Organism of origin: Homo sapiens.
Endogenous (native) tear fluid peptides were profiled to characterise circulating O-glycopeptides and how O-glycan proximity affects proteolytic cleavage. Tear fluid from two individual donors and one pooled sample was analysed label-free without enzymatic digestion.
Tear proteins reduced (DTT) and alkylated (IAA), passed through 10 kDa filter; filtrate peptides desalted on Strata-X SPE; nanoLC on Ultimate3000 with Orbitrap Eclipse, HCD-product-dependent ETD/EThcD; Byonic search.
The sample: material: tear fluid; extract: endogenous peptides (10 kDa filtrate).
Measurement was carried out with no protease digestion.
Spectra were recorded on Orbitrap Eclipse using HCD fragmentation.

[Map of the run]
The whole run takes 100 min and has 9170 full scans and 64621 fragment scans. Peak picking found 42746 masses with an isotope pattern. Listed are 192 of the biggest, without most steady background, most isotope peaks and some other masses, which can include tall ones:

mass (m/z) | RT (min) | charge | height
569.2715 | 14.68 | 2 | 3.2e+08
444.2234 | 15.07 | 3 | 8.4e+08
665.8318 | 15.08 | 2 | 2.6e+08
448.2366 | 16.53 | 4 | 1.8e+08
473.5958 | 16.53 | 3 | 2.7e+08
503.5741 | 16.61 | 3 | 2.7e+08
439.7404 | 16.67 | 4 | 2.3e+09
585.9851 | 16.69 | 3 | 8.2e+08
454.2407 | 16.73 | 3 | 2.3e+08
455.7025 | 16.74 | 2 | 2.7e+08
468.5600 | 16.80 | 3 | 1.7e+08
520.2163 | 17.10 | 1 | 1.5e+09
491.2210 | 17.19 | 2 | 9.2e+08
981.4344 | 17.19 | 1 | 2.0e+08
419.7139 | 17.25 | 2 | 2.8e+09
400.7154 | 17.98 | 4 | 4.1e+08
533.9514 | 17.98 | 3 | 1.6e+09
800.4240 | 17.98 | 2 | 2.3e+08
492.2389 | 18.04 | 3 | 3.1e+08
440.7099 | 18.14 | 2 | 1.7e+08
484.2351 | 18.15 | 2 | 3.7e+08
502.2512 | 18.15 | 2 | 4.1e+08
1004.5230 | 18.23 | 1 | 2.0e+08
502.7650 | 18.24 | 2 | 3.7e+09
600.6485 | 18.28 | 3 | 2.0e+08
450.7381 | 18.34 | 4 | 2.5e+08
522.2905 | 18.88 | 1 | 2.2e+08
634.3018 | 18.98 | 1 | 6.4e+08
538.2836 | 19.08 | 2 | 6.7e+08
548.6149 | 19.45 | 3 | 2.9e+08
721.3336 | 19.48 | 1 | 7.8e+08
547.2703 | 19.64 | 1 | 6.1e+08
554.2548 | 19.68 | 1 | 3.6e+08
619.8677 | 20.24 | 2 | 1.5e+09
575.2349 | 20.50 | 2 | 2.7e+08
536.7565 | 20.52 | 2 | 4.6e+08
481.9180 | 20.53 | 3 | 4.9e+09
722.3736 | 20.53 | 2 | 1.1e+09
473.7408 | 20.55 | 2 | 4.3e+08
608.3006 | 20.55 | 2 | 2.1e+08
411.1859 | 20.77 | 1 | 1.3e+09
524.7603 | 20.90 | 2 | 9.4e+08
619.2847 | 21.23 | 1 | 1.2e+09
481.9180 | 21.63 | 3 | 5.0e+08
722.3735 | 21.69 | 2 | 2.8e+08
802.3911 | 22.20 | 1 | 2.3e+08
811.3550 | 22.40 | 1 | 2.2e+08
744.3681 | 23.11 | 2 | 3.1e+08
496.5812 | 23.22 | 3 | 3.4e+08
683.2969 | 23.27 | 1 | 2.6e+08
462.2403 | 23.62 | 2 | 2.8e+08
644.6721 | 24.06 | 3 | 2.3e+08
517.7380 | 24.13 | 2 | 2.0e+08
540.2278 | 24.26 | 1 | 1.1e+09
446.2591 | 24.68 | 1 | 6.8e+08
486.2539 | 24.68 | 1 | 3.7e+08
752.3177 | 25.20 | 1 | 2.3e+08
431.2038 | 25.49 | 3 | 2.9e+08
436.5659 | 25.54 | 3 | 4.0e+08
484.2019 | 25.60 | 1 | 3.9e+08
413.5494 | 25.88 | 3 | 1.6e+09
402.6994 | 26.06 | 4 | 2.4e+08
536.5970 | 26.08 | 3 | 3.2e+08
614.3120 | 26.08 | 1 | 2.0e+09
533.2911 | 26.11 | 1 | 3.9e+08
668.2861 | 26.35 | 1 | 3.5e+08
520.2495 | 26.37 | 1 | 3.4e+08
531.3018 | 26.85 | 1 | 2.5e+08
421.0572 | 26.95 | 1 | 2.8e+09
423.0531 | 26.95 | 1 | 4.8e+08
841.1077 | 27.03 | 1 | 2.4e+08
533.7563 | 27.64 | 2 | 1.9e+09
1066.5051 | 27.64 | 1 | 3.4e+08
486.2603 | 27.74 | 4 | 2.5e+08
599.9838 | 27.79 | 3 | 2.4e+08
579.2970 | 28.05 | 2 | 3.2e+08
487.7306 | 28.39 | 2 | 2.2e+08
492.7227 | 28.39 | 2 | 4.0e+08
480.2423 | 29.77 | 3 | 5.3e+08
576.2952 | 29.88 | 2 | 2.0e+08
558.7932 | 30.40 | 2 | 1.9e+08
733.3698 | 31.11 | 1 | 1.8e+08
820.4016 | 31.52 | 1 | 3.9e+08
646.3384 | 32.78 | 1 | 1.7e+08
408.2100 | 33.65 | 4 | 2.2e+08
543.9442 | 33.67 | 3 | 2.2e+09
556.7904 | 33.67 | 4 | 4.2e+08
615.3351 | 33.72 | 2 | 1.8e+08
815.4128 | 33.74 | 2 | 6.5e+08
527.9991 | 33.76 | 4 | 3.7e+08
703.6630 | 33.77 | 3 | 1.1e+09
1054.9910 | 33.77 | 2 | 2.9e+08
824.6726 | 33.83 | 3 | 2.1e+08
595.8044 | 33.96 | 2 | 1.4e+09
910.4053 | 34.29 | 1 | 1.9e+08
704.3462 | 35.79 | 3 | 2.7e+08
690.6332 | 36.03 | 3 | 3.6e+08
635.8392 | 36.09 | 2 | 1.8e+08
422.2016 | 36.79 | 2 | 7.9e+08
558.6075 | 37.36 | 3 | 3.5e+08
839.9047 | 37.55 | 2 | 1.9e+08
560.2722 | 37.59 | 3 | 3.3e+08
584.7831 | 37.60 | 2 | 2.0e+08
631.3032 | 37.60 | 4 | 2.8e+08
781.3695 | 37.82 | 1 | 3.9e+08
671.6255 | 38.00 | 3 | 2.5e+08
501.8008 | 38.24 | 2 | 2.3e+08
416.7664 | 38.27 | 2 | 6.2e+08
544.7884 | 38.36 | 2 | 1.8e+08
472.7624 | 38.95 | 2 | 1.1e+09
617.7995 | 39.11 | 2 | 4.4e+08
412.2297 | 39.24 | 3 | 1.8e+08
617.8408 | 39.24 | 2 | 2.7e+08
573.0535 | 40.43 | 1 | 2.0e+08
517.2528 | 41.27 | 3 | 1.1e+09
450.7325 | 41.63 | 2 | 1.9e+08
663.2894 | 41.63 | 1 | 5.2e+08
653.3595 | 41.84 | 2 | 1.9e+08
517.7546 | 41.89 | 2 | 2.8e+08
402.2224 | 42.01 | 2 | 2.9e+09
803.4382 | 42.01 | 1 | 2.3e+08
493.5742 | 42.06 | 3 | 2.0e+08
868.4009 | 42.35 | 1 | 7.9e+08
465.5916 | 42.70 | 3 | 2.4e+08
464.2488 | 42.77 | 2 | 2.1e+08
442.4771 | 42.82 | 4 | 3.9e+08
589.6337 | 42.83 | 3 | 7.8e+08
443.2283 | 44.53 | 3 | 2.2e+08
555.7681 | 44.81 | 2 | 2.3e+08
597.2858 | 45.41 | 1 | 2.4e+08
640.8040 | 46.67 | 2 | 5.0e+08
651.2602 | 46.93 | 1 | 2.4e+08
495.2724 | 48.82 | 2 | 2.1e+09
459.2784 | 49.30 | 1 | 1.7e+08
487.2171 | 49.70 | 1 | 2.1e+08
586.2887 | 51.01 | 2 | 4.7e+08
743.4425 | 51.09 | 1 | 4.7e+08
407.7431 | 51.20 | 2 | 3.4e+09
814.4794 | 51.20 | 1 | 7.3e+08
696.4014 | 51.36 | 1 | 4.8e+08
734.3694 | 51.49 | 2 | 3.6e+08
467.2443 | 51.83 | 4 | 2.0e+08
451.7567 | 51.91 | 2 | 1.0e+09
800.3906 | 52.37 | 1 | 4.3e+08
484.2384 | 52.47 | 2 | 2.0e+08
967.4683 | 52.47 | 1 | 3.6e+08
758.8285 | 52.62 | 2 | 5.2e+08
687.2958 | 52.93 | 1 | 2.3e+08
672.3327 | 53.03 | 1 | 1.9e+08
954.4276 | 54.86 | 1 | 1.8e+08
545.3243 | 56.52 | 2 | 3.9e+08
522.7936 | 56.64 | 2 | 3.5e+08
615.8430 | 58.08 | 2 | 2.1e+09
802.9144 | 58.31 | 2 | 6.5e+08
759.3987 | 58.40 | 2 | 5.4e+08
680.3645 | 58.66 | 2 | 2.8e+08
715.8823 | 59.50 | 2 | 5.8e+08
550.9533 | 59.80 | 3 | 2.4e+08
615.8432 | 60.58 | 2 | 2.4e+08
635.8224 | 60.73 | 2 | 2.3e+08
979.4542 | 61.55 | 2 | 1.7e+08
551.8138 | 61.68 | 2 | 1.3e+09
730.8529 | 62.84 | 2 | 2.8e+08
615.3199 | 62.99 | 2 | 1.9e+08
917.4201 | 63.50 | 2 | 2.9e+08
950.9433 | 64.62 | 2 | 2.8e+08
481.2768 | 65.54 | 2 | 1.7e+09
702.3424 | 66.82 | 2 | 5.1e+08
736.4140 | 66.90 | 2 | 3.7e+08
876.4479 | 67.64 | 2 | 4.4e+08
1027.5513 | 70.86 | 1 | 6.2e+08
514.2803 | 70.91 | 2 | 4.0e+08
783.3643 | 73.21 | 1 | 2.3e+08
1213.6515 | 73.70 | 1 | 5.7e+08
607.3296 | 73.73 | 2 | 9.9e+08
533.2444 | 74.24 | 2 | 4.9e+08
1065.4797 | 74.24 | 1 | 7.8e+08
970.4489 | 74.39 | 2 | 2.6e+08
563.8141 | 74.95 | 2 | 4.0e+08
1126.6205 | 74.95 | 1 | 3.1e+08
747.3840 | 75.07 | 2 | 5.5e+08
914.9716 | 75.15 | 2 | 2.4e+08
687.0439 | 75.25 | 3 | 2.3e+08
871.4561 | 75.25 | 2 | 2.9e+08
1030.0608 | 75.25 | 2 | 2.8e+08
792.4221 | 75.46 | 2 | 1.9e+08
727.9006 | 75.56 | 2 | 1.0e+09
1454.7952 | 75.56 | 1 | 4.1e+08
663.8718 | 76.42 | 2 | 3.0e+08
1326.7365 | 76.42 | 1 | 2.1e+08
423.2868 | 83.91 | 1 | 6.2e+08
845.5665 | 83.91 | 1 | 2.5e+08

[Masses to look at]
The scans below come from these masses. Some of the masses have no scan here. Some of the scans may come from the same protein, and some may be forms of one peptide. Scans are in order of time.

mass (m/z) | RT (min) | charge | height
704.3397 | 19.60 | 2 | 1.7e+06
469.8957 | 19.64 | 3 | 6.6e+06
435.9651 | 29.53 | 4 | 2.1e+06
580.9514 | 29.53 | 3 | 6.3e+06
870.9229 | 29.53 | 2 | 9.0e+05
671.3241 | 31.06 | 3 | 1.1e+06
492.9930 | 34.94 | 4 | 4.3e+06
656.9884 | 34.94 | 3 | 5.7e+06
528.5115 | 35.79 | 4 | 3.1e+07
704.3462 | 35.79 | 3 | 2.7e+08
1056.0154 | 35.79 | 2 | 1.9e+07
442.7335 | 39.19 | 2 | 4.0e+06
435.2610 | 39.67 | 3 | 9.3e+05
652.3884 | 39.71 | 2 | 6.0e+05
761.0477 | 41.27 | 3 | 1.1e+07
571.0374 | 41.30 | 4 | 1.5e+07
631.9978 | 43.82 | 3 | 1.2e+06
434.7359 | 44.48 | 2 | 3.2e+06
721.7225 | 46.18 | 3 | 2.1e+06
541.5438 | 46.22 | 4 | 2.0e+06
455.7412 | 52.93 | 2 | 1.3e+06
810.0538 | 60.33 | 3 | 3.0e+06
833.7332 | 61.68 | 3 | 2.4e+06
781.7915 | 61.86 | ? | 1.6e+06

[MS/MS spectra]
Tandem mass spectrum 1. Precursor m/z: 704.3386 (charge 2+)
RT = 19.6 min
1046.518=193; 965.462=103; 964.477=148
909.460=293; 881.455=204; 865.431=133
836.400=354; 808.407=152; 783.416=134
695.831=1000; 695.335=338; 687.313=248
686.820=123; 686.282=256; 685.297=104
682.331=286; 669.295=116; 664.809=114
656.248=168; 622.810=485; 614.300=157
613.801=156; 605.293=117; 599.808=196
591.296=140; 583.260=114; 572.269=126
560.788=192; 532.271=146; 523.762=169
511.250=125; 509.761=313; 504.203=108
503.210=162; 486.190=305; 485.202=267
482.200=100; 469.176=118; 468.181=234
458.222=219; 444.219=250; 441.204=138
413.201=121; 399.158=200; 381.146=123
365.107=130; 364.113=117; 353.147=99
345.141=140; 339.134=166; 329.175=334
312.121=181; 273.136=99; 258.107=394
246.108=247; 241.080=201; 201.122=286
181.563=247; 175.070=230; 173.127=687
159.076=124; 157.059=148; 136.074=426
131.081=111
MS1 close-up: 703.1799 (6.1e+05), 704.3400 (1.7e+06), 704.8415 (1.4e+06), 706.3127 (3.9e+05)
First choice: GTERQPRTHYY, probability 99%
Fragment assignments: a(2) at 131.081, immonium Y at 136.074, b(2) at 159.076, y(2) at 345.141, b(4) at 444.219, y(3) at 482.200, b(9)-NH3²⁺ at 523.762, b(9)²⁺ at 532.271, y(8)²⁺ at 560.788, b(5) at 572.269, y(4) at 583.260, b(10)-NH3²⁺ at 605.293, b(10)²⁺ at 613.801, b(10)²⁺ isotope at 614.300, parent-H2O²⁺ at 695.335, parent-NH3²⁺ at 695.831, b(7)-NH3 at 808.407, y(6) at 836.400, b(8)-NH3 at 909.460, y(7) at 964.477, b(9)-NH3 at 1046.518

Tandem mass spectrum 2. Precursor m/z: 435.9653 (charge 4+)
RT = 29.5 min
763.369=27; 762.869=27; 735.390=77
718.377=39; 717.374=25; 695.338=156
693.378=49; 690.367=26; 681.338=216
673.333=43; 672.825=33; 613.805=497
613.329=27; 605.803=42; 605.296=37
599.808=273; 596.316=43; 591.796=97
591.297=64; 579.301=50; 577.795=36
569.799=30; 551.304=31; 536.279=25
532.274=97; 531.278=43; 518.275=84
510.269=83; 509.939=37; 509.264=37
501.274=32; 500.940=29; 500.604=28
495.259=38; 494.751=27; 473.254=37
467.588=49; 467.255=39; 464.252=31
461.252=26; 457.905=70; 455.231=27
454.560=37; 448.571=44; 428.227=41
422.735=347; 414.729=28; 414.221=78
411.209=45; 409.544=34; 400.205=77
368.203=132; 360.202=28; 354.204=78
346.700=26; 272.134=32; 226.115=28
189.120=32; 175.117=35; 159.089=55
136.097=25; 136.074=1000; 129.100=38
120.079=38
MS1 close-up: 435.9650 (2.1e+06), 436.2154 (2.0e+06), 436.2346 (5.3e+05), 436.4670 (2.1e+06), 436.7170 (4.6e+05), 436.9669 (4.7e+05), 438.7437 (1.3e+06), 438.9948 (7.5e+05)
First choice: YGTERQPRTHYYAV, probability 90%
Fragment assignments: immonium Y at 136.074, y(2) at 189.120, b(10)³⁺ at 409.544, y(7)²⁺ at 455.231, b(8)²⁺ at 494.751, b(10)-NH3²⁺ at 605.296, b(10)-NH3²⁺ isotope at 605.803, b(10)²⁺ at 613.805, b(11)²⁺ at 695.338

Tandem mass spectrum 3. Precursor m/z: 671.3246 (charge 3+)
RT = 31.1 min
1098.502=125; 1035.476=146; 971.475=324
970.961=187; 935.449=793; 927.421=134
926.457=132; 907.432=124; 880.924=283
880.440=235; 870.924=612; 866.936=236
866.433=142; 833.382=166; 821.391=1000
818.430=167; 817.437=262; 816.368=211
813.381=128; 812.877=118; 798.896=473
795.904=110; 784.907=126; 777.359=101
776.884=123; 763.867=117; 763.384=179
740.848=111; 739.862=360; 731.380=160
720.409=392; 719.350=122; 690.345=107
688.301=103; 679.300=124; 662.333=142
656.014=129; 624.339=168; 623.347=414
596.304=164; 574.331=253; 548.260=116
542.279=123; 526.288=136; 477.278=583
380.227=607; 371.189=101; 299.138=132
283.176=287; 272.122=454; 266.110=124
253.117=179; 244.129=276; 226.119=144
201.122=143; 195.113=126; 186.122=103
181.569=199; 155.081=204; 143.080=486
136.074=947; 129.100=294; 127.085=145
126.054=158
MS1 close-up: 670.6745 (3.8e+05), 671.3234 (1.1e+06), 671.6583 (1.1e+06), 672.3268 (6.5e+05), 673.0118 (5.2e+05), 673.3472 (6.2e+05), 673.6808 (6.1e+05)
First choice: AAEVYGTERQPRTHYYA, probability 99%
Fragment assignments: immonium Y at 136.074, b(2) at 143.080, internal QP at 226.119, a(3) at 244.129, y(2) at 253.117, b(3) at 272.122, b(4) at 371.189, y(9)²⁺ at 596.304, y(12)²⁺ at 739.862, b(14)²⁺ at 798.896, y(13)-NH3²⁺ at 812.877, y(13)-NH3²⁺ isotope at 813.381, y(13)²⁺ at 821.391, y(14)²⁺ at 870.924, b(15)²⁺ at 880.440, y(7) at 907.432, y(15)-H2O²⁺ at 926.457, y(15)²⁺ at 935.449, y(16)²⁺ at 970.961

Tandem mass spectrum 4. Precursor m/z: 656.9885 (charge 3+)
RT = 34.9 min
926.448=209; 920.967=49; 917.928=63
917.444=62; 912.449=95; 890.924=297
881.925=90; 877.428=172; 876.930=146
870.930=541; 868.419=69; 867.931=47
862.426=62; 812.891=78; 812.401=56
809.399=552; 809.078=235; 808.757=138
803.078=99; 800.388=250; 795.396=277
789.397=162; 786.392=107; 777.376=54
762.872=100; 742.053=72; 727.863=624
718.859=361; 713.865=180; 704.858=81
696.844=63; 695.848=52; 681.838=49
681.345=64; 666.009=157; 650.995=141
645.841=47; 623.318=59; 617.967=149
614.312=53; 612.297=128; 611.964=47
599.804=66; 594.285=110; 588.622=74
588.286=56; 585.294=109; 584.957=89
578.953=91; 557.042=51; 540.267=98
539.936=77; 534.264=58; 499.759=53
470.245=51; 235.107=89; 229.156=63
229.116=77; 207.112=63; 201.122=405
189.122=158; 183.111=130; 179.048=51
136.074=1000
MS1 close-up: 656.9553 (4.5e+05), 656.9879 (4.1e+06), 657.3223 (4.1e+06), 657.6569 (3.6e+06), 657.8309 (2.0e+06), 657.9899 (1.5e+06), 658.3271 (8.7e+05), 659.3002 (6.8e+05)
Relative to scan 2, the neutral mass is about 228.11 Da heavier. The peaks in common include scan 2's y(2). Shifted by that mass, divided by the ion's charge: that scan's b(10)²⁺ to 727.863 (b(12)²⁺ here), b(11)²⁺ to 809.399 (b(13)²⁺ here).
First choice: EVYGTERQPRTHYYAV, probability 90%
Fragment assignments: immonium Y at 136.074, y(2) at 189.122, a(2) at 201.122, internal YA-CO at 207.112, b(2) at 229.116, internal YA at 235.107, b(10)-H2O²⁺ at 599.804, y(10)²⁺ at 645.841, parent-H2O³⁺ at 650.995, b(12)-H2O²⁺ at 718.859, b(12)²⁺ at 727.863, y(13)²⁺ at 789.397, b(13)-H2O²⁺ at 800.388, b(13)²⁺ at 809.399, y(14)-NH3²⁺ at 862.426, y(14)²⁺ at 870.930, b(14)-H2O²⁺ at 881.925, b(14)²⁺ at 890.924, b(15)-H2O²⁺ at 917.444, b(15)-NH3²⁺ at 917.928, b(15)²⁺ at 926.448

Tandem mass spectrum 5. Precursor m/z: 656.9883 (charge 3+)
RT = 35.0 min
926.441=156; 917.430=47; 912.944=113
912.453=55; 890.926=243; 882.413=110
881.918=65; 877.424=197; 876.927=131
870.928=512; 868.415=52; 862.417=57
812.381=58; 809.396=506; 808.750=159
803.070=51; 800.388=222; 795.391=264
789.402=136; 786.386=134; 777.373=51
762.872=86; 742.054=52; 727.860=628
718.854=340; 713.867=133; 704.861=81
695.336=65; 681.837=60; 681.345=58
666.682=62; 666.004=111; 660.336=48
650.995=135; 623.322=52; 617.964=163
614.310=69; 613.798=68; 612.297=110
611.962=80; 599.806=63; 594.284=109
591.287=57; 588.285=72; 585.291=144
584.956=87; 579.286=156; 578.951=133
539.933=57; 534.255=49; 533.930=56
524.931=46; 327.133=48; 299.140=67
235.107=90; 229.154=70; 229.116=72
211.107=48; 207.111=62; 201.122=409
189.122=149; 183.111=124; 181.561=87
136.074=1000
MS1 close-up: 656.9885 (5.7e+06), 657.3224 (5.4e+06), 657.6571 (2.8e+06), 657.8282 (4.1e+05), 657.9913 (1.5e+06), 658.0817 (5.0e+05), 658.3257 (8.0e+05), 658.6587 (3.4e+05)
The same precursor as scan 4 and at about the same time. The peaks in common include scan 4's b(2), b(12)²⁺, b(13)²⁺, b(14)²⁺, b(15)²⁺, y(2), y(13)²⁺ and y(14)²⁺.
First choice: EVYGTERQPRTHYYAV, probability 90%
Fragment assignments: immonium Y at 136.074, y(2) at 189.122, a(2) at 201.122, internal YA-CO at 207.111, b(2)-H2O at 211.107, b(2) at 229.116, internal YA at 235.107, internal YY-CO at 299.140, internal YY at 327.133, b(10)-H2O²⁺ at 599.806, parent-H2O³⁺ at 650.995, b(12)-H2O²⁺ at 718.854, b(12)²⁺ at 727.860, y(13)²⁺ at 789.402, b(13)-H2O²⁺ at 800.388, b(13)²⁺ at 809.396, y(14)-NH3²⁺ at 862.417, y(14)²⁺ at 870.928, b(14)-H2O²⁺ at 881.918, b(14)-NH3²⁺ at 882.413, b(14)²⁺ at 890.926, b(15)-H2O²⁺ at 917.430, b(15)²⁺ at 926.441

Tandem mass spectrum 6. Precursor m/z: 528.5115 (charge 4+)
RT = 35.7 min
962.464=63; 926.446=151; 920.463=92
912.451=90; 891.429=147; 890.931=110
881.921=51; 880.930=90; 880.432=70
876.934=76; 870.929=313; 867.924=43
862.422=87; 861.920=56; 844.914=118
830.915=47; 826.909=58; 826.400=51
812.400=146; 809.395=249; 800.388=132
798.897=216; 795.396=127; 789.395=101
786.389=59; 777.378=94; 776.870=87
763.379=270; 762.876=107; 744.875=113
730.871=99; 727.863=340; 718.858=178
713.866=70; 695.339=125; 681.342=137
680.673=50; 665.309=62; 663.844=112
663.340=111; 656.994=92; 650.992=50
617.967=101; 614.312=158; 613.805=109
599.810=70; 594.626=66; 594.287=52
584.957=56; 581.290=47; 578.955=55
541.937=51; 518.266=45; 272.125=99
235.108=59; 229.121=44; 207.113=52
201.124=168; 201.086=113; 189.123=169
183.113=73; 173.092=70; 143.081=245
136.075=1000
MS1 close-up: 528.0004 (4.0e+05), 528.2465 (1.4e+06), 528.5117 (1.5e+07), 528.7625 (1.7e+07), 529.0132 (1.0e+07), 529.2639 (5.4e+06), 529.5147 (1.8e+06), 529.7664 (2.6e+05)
Against scan 3, this peptide measures about 99.06 Da heavier. Shared peaks include that scan's b(2), b(3), b(14)²⁺ and b(15)²⁺. Moved by the same mass, divided by the ion's charge: that scan's y(12)²⁺ to 789.395 (y(13)²⁺ here), y(13)²⁺ to 870.929 (y(14)²⁺ here), y(14)²⁺ to 920.463 (y(15)²⁺ here).
First choice: AAEVYGTERQPRTHYYAV, probability 99%
Fragment assignments: immonium Y at 136.075, b(2) at 143.081, y(2) at 189.123, b(3) at 272.125, y(16)³⁺ at 656.994, y(17)³⁺ at 680.673, y(13)²⁺ at 789.395, b(14)²⁺ at 798.897, y(14)-H2O²⁺ at 861.920, y(14)-NH3²⁺ at 862.422, y(14)²⁺ at 870.929, b(15)²⁺ at 880.432, b(15)²⁺ isotope at 880.930, y(15)²⁺ at 920.463

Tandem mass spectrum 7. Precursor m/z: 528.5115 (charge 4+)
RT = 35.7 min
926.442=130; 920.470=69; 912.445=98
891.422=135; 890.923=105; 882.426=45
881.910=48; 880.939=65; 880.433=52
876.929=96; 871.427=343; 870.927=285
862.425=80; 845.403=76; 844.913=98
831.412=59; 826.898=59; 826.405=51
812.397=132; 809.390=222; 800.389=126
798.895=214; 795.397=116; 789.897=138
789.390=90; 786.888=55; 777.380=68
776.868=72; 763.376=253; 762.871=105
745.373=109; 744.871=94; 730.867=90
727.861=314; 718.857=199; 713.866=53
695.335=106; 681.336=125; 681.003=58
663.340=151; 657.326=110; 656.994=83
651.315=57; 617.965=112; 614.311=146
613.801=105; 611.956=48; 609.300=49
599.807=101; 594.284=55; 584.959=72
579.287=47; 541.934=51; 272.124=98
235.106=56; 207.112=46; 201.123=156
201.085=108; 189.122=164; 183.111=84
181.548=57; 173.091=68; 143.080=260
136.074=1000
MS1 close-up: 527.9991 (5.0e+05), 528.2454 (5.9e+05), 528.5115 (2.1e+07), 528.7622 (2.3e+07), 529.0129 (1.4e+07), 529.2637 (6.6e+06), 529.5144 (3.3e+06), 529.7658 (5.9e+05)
The same precursor as scan 6 and at about the same time. Recurring here: scan 6's b(3), b(14)²⁺, b(15)²⁺, y(2), y(13)²⁺, y(14)²⁺, y(15)²⁺ and y(16)³⁺.
First choice: AAEVYGTERQPRTHYYAV, probability 90%
Fragment assignments: immonium Y at 136.074, b(2) at 143.080, y(2) at 189.122, b(3) at 272.124, y(16)³⁺ at 656.994, y(16)³⁺ isotope at 657.326, y(13)²⁺ at 789.390, b(14)-H2O²⁺ at 789.897, b(14)²⁺ at 798.895, y(14)-NH3²⁺ at 862.425, y(14)²⁺ at 870.927, b(15)-H2O²⁺ at 871.427, b(15)²⁺ at 880.433, b(15)²⁺ isotope at 880.939, y(15)²⁺ at 920.470

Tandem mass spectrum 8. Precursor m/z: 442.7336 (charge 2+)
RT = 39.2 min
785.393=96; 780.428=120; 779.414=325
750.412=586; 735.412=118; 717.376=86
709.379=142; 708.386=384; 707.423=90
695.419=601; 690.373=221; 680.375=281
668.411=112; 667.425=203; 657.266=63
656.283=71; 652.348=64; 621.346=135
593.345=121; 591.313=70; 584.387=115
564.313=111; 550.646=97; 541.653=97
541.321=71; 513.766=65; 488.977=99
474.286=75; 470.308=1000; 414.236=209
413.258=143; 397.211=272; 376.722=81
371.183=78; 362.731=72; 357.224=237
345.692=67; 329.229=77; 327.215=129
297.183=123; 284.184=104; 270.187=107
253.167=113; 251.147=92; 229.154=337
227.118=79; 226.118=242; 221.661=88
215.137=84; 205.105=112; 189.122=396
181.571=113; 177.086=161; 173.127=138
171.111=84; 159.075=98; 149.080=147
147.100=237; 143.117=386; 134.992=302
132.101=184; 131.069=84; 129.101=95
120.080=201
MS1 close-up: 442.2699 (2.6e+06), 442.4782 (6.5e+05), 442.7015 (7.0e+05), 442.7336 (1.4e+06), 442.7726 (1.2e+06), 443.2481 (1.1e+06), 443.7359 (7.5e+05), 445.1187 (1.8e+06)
First choice: VARFFSAS, probability 99%
Fragment assignments: immonium F at 120.080, a(2) at 143.117, y(2)-H2O at 159.075, b(2) at 171.111, y(2) at 177.086, b(3) at 327.215, b(6)-H2O²⁺ at 345.692, b(4) at 474.286, b(5) at 621.346, b(6)-H2O at 690.373, b(6) at 708.386, b(7) at 779.414, y(7) at 785.393

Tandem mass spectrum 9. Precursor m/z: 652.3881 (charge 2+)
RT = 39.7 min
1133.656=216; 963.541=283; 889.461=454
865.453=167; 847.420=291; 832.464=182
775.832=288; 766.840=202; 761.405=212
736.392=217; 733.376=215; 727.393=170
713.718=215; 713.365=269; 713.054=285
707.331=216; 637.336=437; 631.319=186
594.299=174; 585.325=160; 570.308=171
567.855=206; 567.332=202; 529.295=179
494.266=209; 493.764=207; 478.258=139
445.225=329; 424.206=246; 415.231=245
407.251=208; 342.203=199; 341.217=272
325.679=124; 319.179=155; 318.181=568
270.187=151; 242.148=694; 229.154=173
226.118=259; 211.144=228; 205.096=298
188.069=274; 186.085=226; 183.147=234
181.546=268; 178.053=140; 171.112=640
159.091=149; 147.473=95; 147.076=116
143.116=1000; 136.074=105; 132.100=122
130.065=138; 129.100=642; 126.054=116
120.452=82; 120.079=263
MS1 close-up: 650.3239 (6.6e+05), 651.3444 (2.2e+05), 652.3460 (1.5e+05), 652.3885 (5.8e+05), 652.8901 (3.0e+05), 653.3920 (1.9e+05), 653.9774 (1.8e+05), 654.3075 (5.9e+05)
First choice: AVAVVKKGGSFQL, probability 99%
Fragment assignments: immonium F at 120.079, y(1) at 132.100, a(2) at 143.116, b(2) at 171.112, b(3) at 242.148, b(4) at 341.217, y(11)²⁺ at 567.332, y(7) at 736.392, y(11) at 1133.656

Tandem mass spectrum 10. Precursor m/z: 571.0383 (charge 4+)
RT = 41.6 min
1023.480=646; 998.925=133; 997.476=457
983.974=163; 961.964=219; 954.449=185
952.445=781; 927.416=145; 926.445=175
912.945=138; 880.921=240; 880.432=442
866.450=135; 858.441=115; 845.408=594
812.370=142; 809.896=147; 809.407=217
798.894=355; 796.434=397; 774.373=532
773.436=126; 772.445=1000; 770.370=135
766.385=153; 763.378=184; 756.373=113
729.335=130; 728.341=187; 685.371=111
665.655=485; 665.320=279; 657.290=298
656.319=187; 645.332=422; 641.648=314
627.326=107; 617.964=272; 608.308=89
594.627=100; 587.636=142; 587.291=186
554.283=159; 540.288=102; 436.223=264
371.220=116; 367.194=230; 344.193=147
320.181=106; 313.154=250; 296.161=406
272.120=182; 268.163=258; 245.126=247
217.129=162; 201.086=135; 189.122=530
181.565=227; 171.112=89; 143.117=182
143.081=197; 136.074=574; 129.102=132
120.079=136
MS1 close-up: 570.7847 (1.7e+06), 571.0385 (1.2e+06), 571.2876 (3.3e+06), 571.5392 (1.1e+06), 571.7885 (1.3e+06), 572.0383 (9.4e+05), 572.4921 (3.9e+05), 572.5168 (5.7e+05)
Compared with scan 6, this peptide measures about 170.11 Da heavier. Shared peaks include scan 6's b(2), b(3), b(14)²⁺, b(15)²⁺ and y(2).
First choice: AAEVYGTERQPRTHYYAVAV, probability 90%
Fragment assignments: immonium Y at 136.074, b(2) at 143.081, y(2)-H2O at 171.112, y(2) at 189.122, b(3) at 272.120, y(9)²⁺ at 540.288, b(15)³⁺ at 587.291, b(16)³⁺ at 641.648, b(17)³⁺ at 665.320, b(17)³⁺ isotope at 665.655, b(14)²⁺ at 798.894, b(15)²⁺ at 880.432, b(16)²⁺ at 961.964, b(17)²⁺ at 997.476

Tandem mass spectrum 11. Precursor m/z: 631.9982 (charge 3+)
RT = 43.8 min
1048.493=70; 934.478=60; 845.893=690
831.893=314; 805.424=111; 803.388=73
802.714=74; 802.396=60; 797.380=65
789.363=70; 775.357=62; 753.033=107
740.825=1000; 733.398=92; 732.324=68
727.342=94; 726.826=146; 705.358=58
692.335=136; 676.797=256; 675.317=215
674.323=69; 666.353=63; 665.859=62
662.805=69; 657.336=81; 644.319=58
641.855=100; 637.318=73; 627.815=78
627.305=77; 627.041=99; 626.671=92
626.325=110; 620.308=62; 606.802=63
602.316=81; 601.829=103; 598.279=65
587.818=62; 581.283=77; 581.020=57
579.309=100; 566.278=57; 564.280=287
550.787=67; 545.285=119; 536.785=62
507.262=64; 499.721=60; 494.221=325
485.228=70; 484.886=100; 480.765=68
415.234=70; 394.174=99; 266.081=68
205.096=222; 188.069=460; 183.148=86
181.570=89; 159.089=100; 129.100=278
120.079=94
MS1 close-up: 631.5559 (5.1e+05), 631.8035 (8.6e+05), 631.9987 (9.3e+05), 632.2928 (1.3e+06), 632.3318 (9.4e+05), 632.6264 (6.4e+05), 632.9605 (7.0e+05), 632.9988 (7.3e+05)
First choice: KKGGSFQLNELQGLKSC[Carbamidomethyl], probability 99%
Fragment assignments: immonium F at 120.079, b(2)²⁺ at 129.100, y(2) at 266.081, y(3) at 394.174, b(8)-NH3²⁺ at 415.234, b(9)²⁺ at 480.765, y(4) at 507.262, b(10)²⁺ at 545.285, y(5) at 564.280, b(11)²⁺ at 601.829, parent-NH3³⁺ at 626.325, b(12)-NH3²⁺ at 657.336, b(12)²⁺ at 665.859, y(6)-H2O at 674.323, y(6)-NH3 at 675.317, y(6) at 692.335, b(7) at 733.398, y(7) at 805.424, y(8) at 934.478, y(9) at 1048.493

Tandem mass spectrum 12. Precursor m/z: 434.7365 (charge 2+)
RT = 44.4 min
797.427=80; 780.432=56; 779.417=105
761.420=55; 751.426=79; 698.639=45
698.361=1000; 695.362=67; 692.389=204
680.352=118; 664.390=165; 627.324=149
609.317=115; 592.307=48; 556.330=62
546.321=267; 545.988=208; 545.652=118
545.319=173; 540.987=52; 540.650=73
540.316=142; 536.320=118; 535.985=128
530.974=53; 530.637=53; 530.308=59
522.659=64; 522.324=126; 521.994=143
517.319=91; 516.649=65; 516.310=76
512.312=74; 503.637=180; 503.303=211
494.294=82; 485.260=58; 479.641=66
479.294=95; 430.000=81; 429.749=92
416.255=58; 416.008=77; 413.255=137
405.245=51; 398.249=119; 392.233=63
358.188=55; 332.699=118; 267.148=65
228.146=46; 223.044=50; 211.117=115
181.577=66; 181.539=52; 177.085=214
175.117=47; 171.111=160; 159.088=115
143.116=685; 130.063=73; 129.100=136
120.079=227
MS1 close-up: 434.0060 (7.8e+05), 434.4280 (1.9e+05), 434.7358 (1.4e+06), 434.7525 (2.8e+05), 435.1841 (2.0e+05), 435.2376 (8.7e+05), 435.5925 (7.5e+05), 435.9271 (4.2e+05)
First choice: AVARFFSA, probability 99%
Fragment assignments: immonium F at 120.079, a(2) at 143.116, b(2) at 171.111, y(2) at 177.085, internal AR at 228.146, b(4) at 398.249, a(5) at 517.319, b(5) at 545.319, y(5)-H2O at 609.317, y(5) at 627.324, a(6) at 664.390, y(6)-H2O at 680.352, b(6) at 692.389, y(6) at 698.361, a(7) at 751.426, b(7) at 779.417, y(7) at 797.427

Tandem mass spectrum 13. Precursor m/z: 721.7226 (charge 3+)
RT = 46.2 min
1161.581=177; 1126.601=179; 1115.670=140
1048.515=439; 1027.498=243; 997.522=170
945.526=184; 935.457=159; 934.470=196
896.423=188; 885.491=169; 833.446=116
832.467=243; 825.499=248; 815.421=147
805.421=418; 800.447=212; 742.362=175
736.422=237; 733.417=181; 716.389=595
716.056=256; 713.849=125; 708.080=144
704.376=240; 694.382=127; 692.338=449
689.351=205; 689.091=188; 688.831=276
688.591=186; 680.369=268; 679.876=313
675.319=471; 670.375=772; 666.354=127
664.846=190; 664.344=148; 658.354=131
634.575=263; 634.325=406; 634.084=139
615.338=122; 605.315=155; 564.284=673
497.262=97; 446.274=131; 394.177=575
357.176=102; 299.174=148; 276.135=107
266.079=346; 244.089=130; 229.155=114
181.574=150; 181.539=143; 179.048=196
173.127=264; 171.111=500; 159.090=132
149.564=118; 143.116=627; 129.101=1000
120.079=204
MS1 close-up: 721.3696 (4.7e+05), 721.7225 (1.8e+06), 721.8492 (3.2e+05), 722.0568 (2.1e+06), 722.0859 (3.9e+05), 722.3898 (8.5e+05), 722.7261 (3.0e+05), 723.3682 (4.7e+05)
Relative to scan 11, this peptide measures about 269.17 Da heavier. The peaks in common include that scan's y(2), y(3), y(5), y(6), y(7), y(8) and y(9). Shifted by that mass, divided by the ion's charge: scan 11's b(10)²⁺ to 679.876 (b(13)²⁺ here), b(11)²⁺ to 736.422 (b(14)²⁺ here), b(12)²⁺ to 800.447 (b(15)²⁺ here).
First choice: AVVKKGGSFQLNELQGLKSC[Carbamidomethyl], probability 99%
Fragment assignments: immonium F at 120.079, a(2) at 143.116, b(2) at 171.111, y(1) at 179.048, y(2) at 266.079, internal FQ at 276.135, internal LQG at 299.174, internal LNE at 357.176, y(3) at 394.177, y(5) at 564.284, y(6)-NH3 at 675.319, b(13)²⁺ at 679.876, y(6) at 692.338, parent-NH3³⁺ at 716.056, parent-NH3³⁺ isotope at 716.389, b(14)²⁺ at 736.422, b(15)²⁺ at 800.447, y(7) at 805.421, b(17)²⁺ at 885.491, y(8) at 934.470, y(9) at 1048.515, b(11) at 1115.670, y(10) at 1161.581

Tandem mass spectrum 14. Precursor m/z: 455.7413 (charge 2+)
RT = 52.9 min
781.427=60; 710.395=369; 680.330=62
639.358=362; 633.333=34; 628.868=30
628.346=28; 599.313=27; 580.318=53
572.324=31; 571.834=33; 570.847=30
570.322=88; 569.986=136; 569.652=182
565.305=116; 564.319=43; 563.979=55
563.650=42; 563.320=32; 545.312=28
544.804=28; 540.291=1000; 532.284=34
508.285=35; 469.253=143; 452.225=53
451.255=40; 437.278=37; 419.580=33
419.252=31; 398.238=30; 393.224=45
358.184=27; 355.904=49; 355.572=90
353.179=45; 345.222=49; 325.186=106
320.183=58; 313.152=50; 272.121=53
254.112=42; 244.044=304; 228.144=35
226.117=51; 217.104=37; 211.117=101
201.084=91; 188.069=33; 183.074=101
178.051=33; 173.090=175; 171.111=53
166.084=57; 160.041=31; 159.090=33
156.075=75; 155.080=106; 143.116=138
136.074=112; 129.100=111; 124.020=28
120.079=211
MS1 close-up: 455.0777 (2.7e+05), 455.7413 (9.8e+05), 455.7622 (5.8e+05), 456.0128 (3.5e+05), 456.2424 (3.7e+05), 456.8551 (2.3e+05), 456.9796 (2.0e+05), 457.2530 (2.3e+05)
First choice: EAAVARFF, probability 99%
Fragment assignments: immonium F at 120.079, internal AV-CO at 143.116, y(1) at 166.084, internal AV at 171.111, a(2) at 173.090, b(2)-H2O at 183.074, b(2) at 201.084, internal AR at 228.144, b(3)-H2O at 254.112, b(3) at 272.121, y(2) at 313.152, y(5)²⁺ at 320.183, b(4)-H2O at 353.179, y(3)-NH3 at 452.225, y(3) at 469.253, y(4) at 540.291, b(6)-H2O at 580.318, y(5) at 639.358, y(6) at 710.395, y(7) at 781.427

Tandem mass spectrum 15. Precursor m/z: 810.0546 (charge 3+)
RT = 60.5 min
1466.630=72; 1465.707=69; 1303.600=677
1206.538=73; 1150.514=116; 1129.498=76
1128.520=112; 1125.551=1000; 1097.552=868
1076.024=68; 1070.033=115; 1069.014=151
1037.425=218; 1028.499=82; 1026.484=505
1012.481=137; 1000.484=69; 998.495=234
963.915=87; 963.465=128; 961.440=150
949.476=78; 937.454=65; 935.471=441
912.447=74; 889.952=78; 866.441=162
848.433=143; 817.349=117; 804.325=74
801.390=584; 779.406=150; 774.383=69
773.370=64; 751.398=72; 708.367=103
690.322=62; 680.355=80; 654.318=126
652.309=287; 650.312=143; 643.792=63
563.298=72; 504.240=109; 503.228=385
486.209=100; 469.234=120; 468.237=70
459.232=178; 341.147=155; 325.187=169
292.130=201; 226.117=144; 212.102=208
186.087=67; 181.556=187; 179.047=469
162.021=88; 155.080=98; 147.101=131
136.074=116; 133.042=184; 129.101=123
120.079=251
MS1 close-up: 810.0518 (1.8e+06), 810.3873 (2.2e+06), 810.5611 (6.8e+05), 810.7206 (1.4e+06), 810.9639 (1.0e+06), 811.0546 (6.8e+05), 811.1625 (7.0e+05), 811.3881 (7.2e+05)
First choice: VARFFSASC[Carbamidomethyl]VPGADKGQFPNLC[Carbamidomethyl], probability 90%
Fragment assignments: immonium F at 120.079, immonium C(cam) at 133.042, internal PG at 155.080, y(1) at 179.047, internal GQ at 186.087, internal PN at 212.102, internal PGA at 226.117, y(2) at 292.130, internal PNL at 325.187, y(4)-NH3 at 486.209, y(4) at 503.228, y(12)-NH3²⁺ at 643.792, y(12)²⁺ at 652.309, b(6) at 708.367, b(7) at 779.406, b(8)-H2O at 848.433, b(8) at 866.441, b(17)²⁺ at 889.952, y(8) at 963.465, b(9) at 1026.484, b(20)²⁺ at 1069.014, a(10) at 1097.552, b(10) at 1125.551, y(11) at 1206.538, y(12) at 1303.600, b(14) at 1465.707

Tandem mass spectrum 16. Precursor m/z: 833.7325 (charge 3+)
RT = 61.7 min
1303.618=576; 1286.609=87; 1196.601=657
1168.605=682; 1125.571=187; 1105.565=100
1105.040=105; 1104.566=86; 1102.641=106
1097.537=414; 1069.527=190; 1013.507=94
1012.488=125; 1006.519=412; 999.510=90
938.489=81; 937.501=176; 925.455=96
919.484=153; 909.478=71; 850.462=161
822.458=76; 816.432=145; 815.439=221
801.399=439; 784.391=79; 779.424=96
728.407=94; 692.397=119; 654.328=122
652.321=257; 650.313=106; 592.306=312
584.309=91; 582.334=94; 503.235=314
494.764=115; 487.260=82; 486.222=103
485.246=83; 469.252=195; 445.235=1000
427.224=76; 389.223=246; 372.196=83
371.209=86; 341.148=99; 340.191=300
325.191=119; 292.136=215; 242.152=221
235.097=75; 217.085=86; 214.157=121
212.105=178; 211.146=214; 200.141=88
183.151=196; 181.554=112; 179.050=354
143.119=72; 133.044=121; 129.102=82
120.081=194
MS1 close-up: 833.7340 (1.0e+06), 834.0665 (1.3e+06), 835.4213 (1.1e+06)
Compared with scan 15, this peptide measures about 71.03 Da heavier. The peaks in common include scan 15's y(1), y(2), y(4), y(12) and y(12)²⁺. Moved by the same mass, divided by the ion's charge: scan 15's b(9) to 1097.537 (b(10) here), b(10) to 1196.601 (b(11) here), b(17)²⁺ to 925.455 (b(18)²⁺ here).
First choice: AVARFFSASC[Carbamidomethyl]VPGADKGQFPNLC[Carbamidomethyl], probability 99%
Fragment assignments: immonium F at 120.081, immonium C(cam) at 133.044, a(2) at 143.119, y(1) at 179.050, a(3) at 214.157, b(3) at 242.152, y(2) at 292.136, internal PNL at 325.191, internal PGAD at 341.148, b(9)²⁺ at 469.252, y(4) at 503.235, y(5) at 650.313, y(12)²⁺ at 652.321, b(6) at 692.397, b(7) at 779.424, b(8) at 850.462, b(9)-H2O at 919.484, b(18)²⁺ at 925.455, b(9) at 937.501, b(10) at 1097.537, b(21)²⁺ at 1104.566, a(11) at 1168.605, b(11) at 1196.601, y(12)-NH3 at 1286.609, y(12) at 1303.618

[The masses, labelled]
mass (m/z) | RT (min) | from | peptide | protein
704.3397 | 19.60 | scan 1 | GTERQPRTHYY | LTF
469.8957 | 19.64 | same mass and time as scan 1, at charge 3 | GTERQPRTHYY | LTF
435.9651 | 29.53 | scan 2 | YGTERQPRTHYYAV | LTF
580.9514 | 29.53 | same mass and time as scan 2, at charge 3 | YGTERQPRTHYYAV | LTF
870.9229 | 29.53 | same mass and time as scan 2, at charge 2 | YGTERQPRTHYYAV | LTF
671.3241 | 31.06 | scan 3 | AAEVYGTERQPRTHYYA | LTF
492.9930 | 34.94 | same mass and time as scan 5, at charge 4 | EVYGTERQPRTHYYAV | LTF
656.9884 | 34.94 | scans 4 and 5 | EVYGTERQPRTHYYAV | LTF
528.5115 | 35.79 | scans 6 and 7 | AAEVYGTERQPRTHYYAV | LTF
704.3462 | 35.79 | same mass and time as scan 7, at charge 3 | AAEVYGTERQPRTHYYAV | LTF
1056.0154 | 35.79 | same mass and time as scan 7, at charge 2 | AAEVYGTERQPRTHYYAV | LTF
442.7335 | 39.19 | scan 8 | VARFFSAS | LTF
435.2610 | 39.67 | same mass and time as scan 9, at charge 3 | AVAVVKKGGSFQL | LTF
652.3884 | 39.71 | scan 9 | AVAVVKKGGSFQL | LTF
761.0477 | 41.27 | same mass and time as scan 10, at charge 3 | AAEVYGTERQPRTHYYAVAV | LTF
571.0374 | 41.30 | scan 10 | AAEVYGTERQPRTHYYAVAV | LTF
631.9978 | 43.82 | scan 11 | KKGGSFQLNELQGLKSC[Carbamidomethyl] | LTF
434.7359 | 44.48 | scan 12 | AVARFFSA | LTF
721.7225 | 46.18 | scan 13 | AVVKKGGSFQLNELQGLKSC[Carbamidomethyl] | LTF
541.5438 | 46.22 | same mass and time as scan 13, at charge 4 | AVVKKGGSFQLNELQGLKSC[Carbamidomethyl] | LTF
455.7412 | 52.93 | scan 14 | EAAVARFF | LTF
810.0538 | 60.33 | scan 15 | VARFFSASC[Carbamidomethyl]VPGADKGQFPNLC[Carbamidomethyl] | LTF
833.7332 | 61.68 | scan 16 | AVARFFSASC[Carbamidomethyl]VPGADKGQFPNLC[Carbamidomethyl] | LTF
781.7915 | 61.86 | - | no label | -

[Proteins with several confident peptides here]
- Scans 1, 2, 3, 4, 5, 6, 7, 8, 9, 10, 11, 12, 13, 14, 15 and 16: 14 peptides of Lactotransferrin (LTF, P02788). These scans cover residues 97-134 and 165-189 of its 710 residues.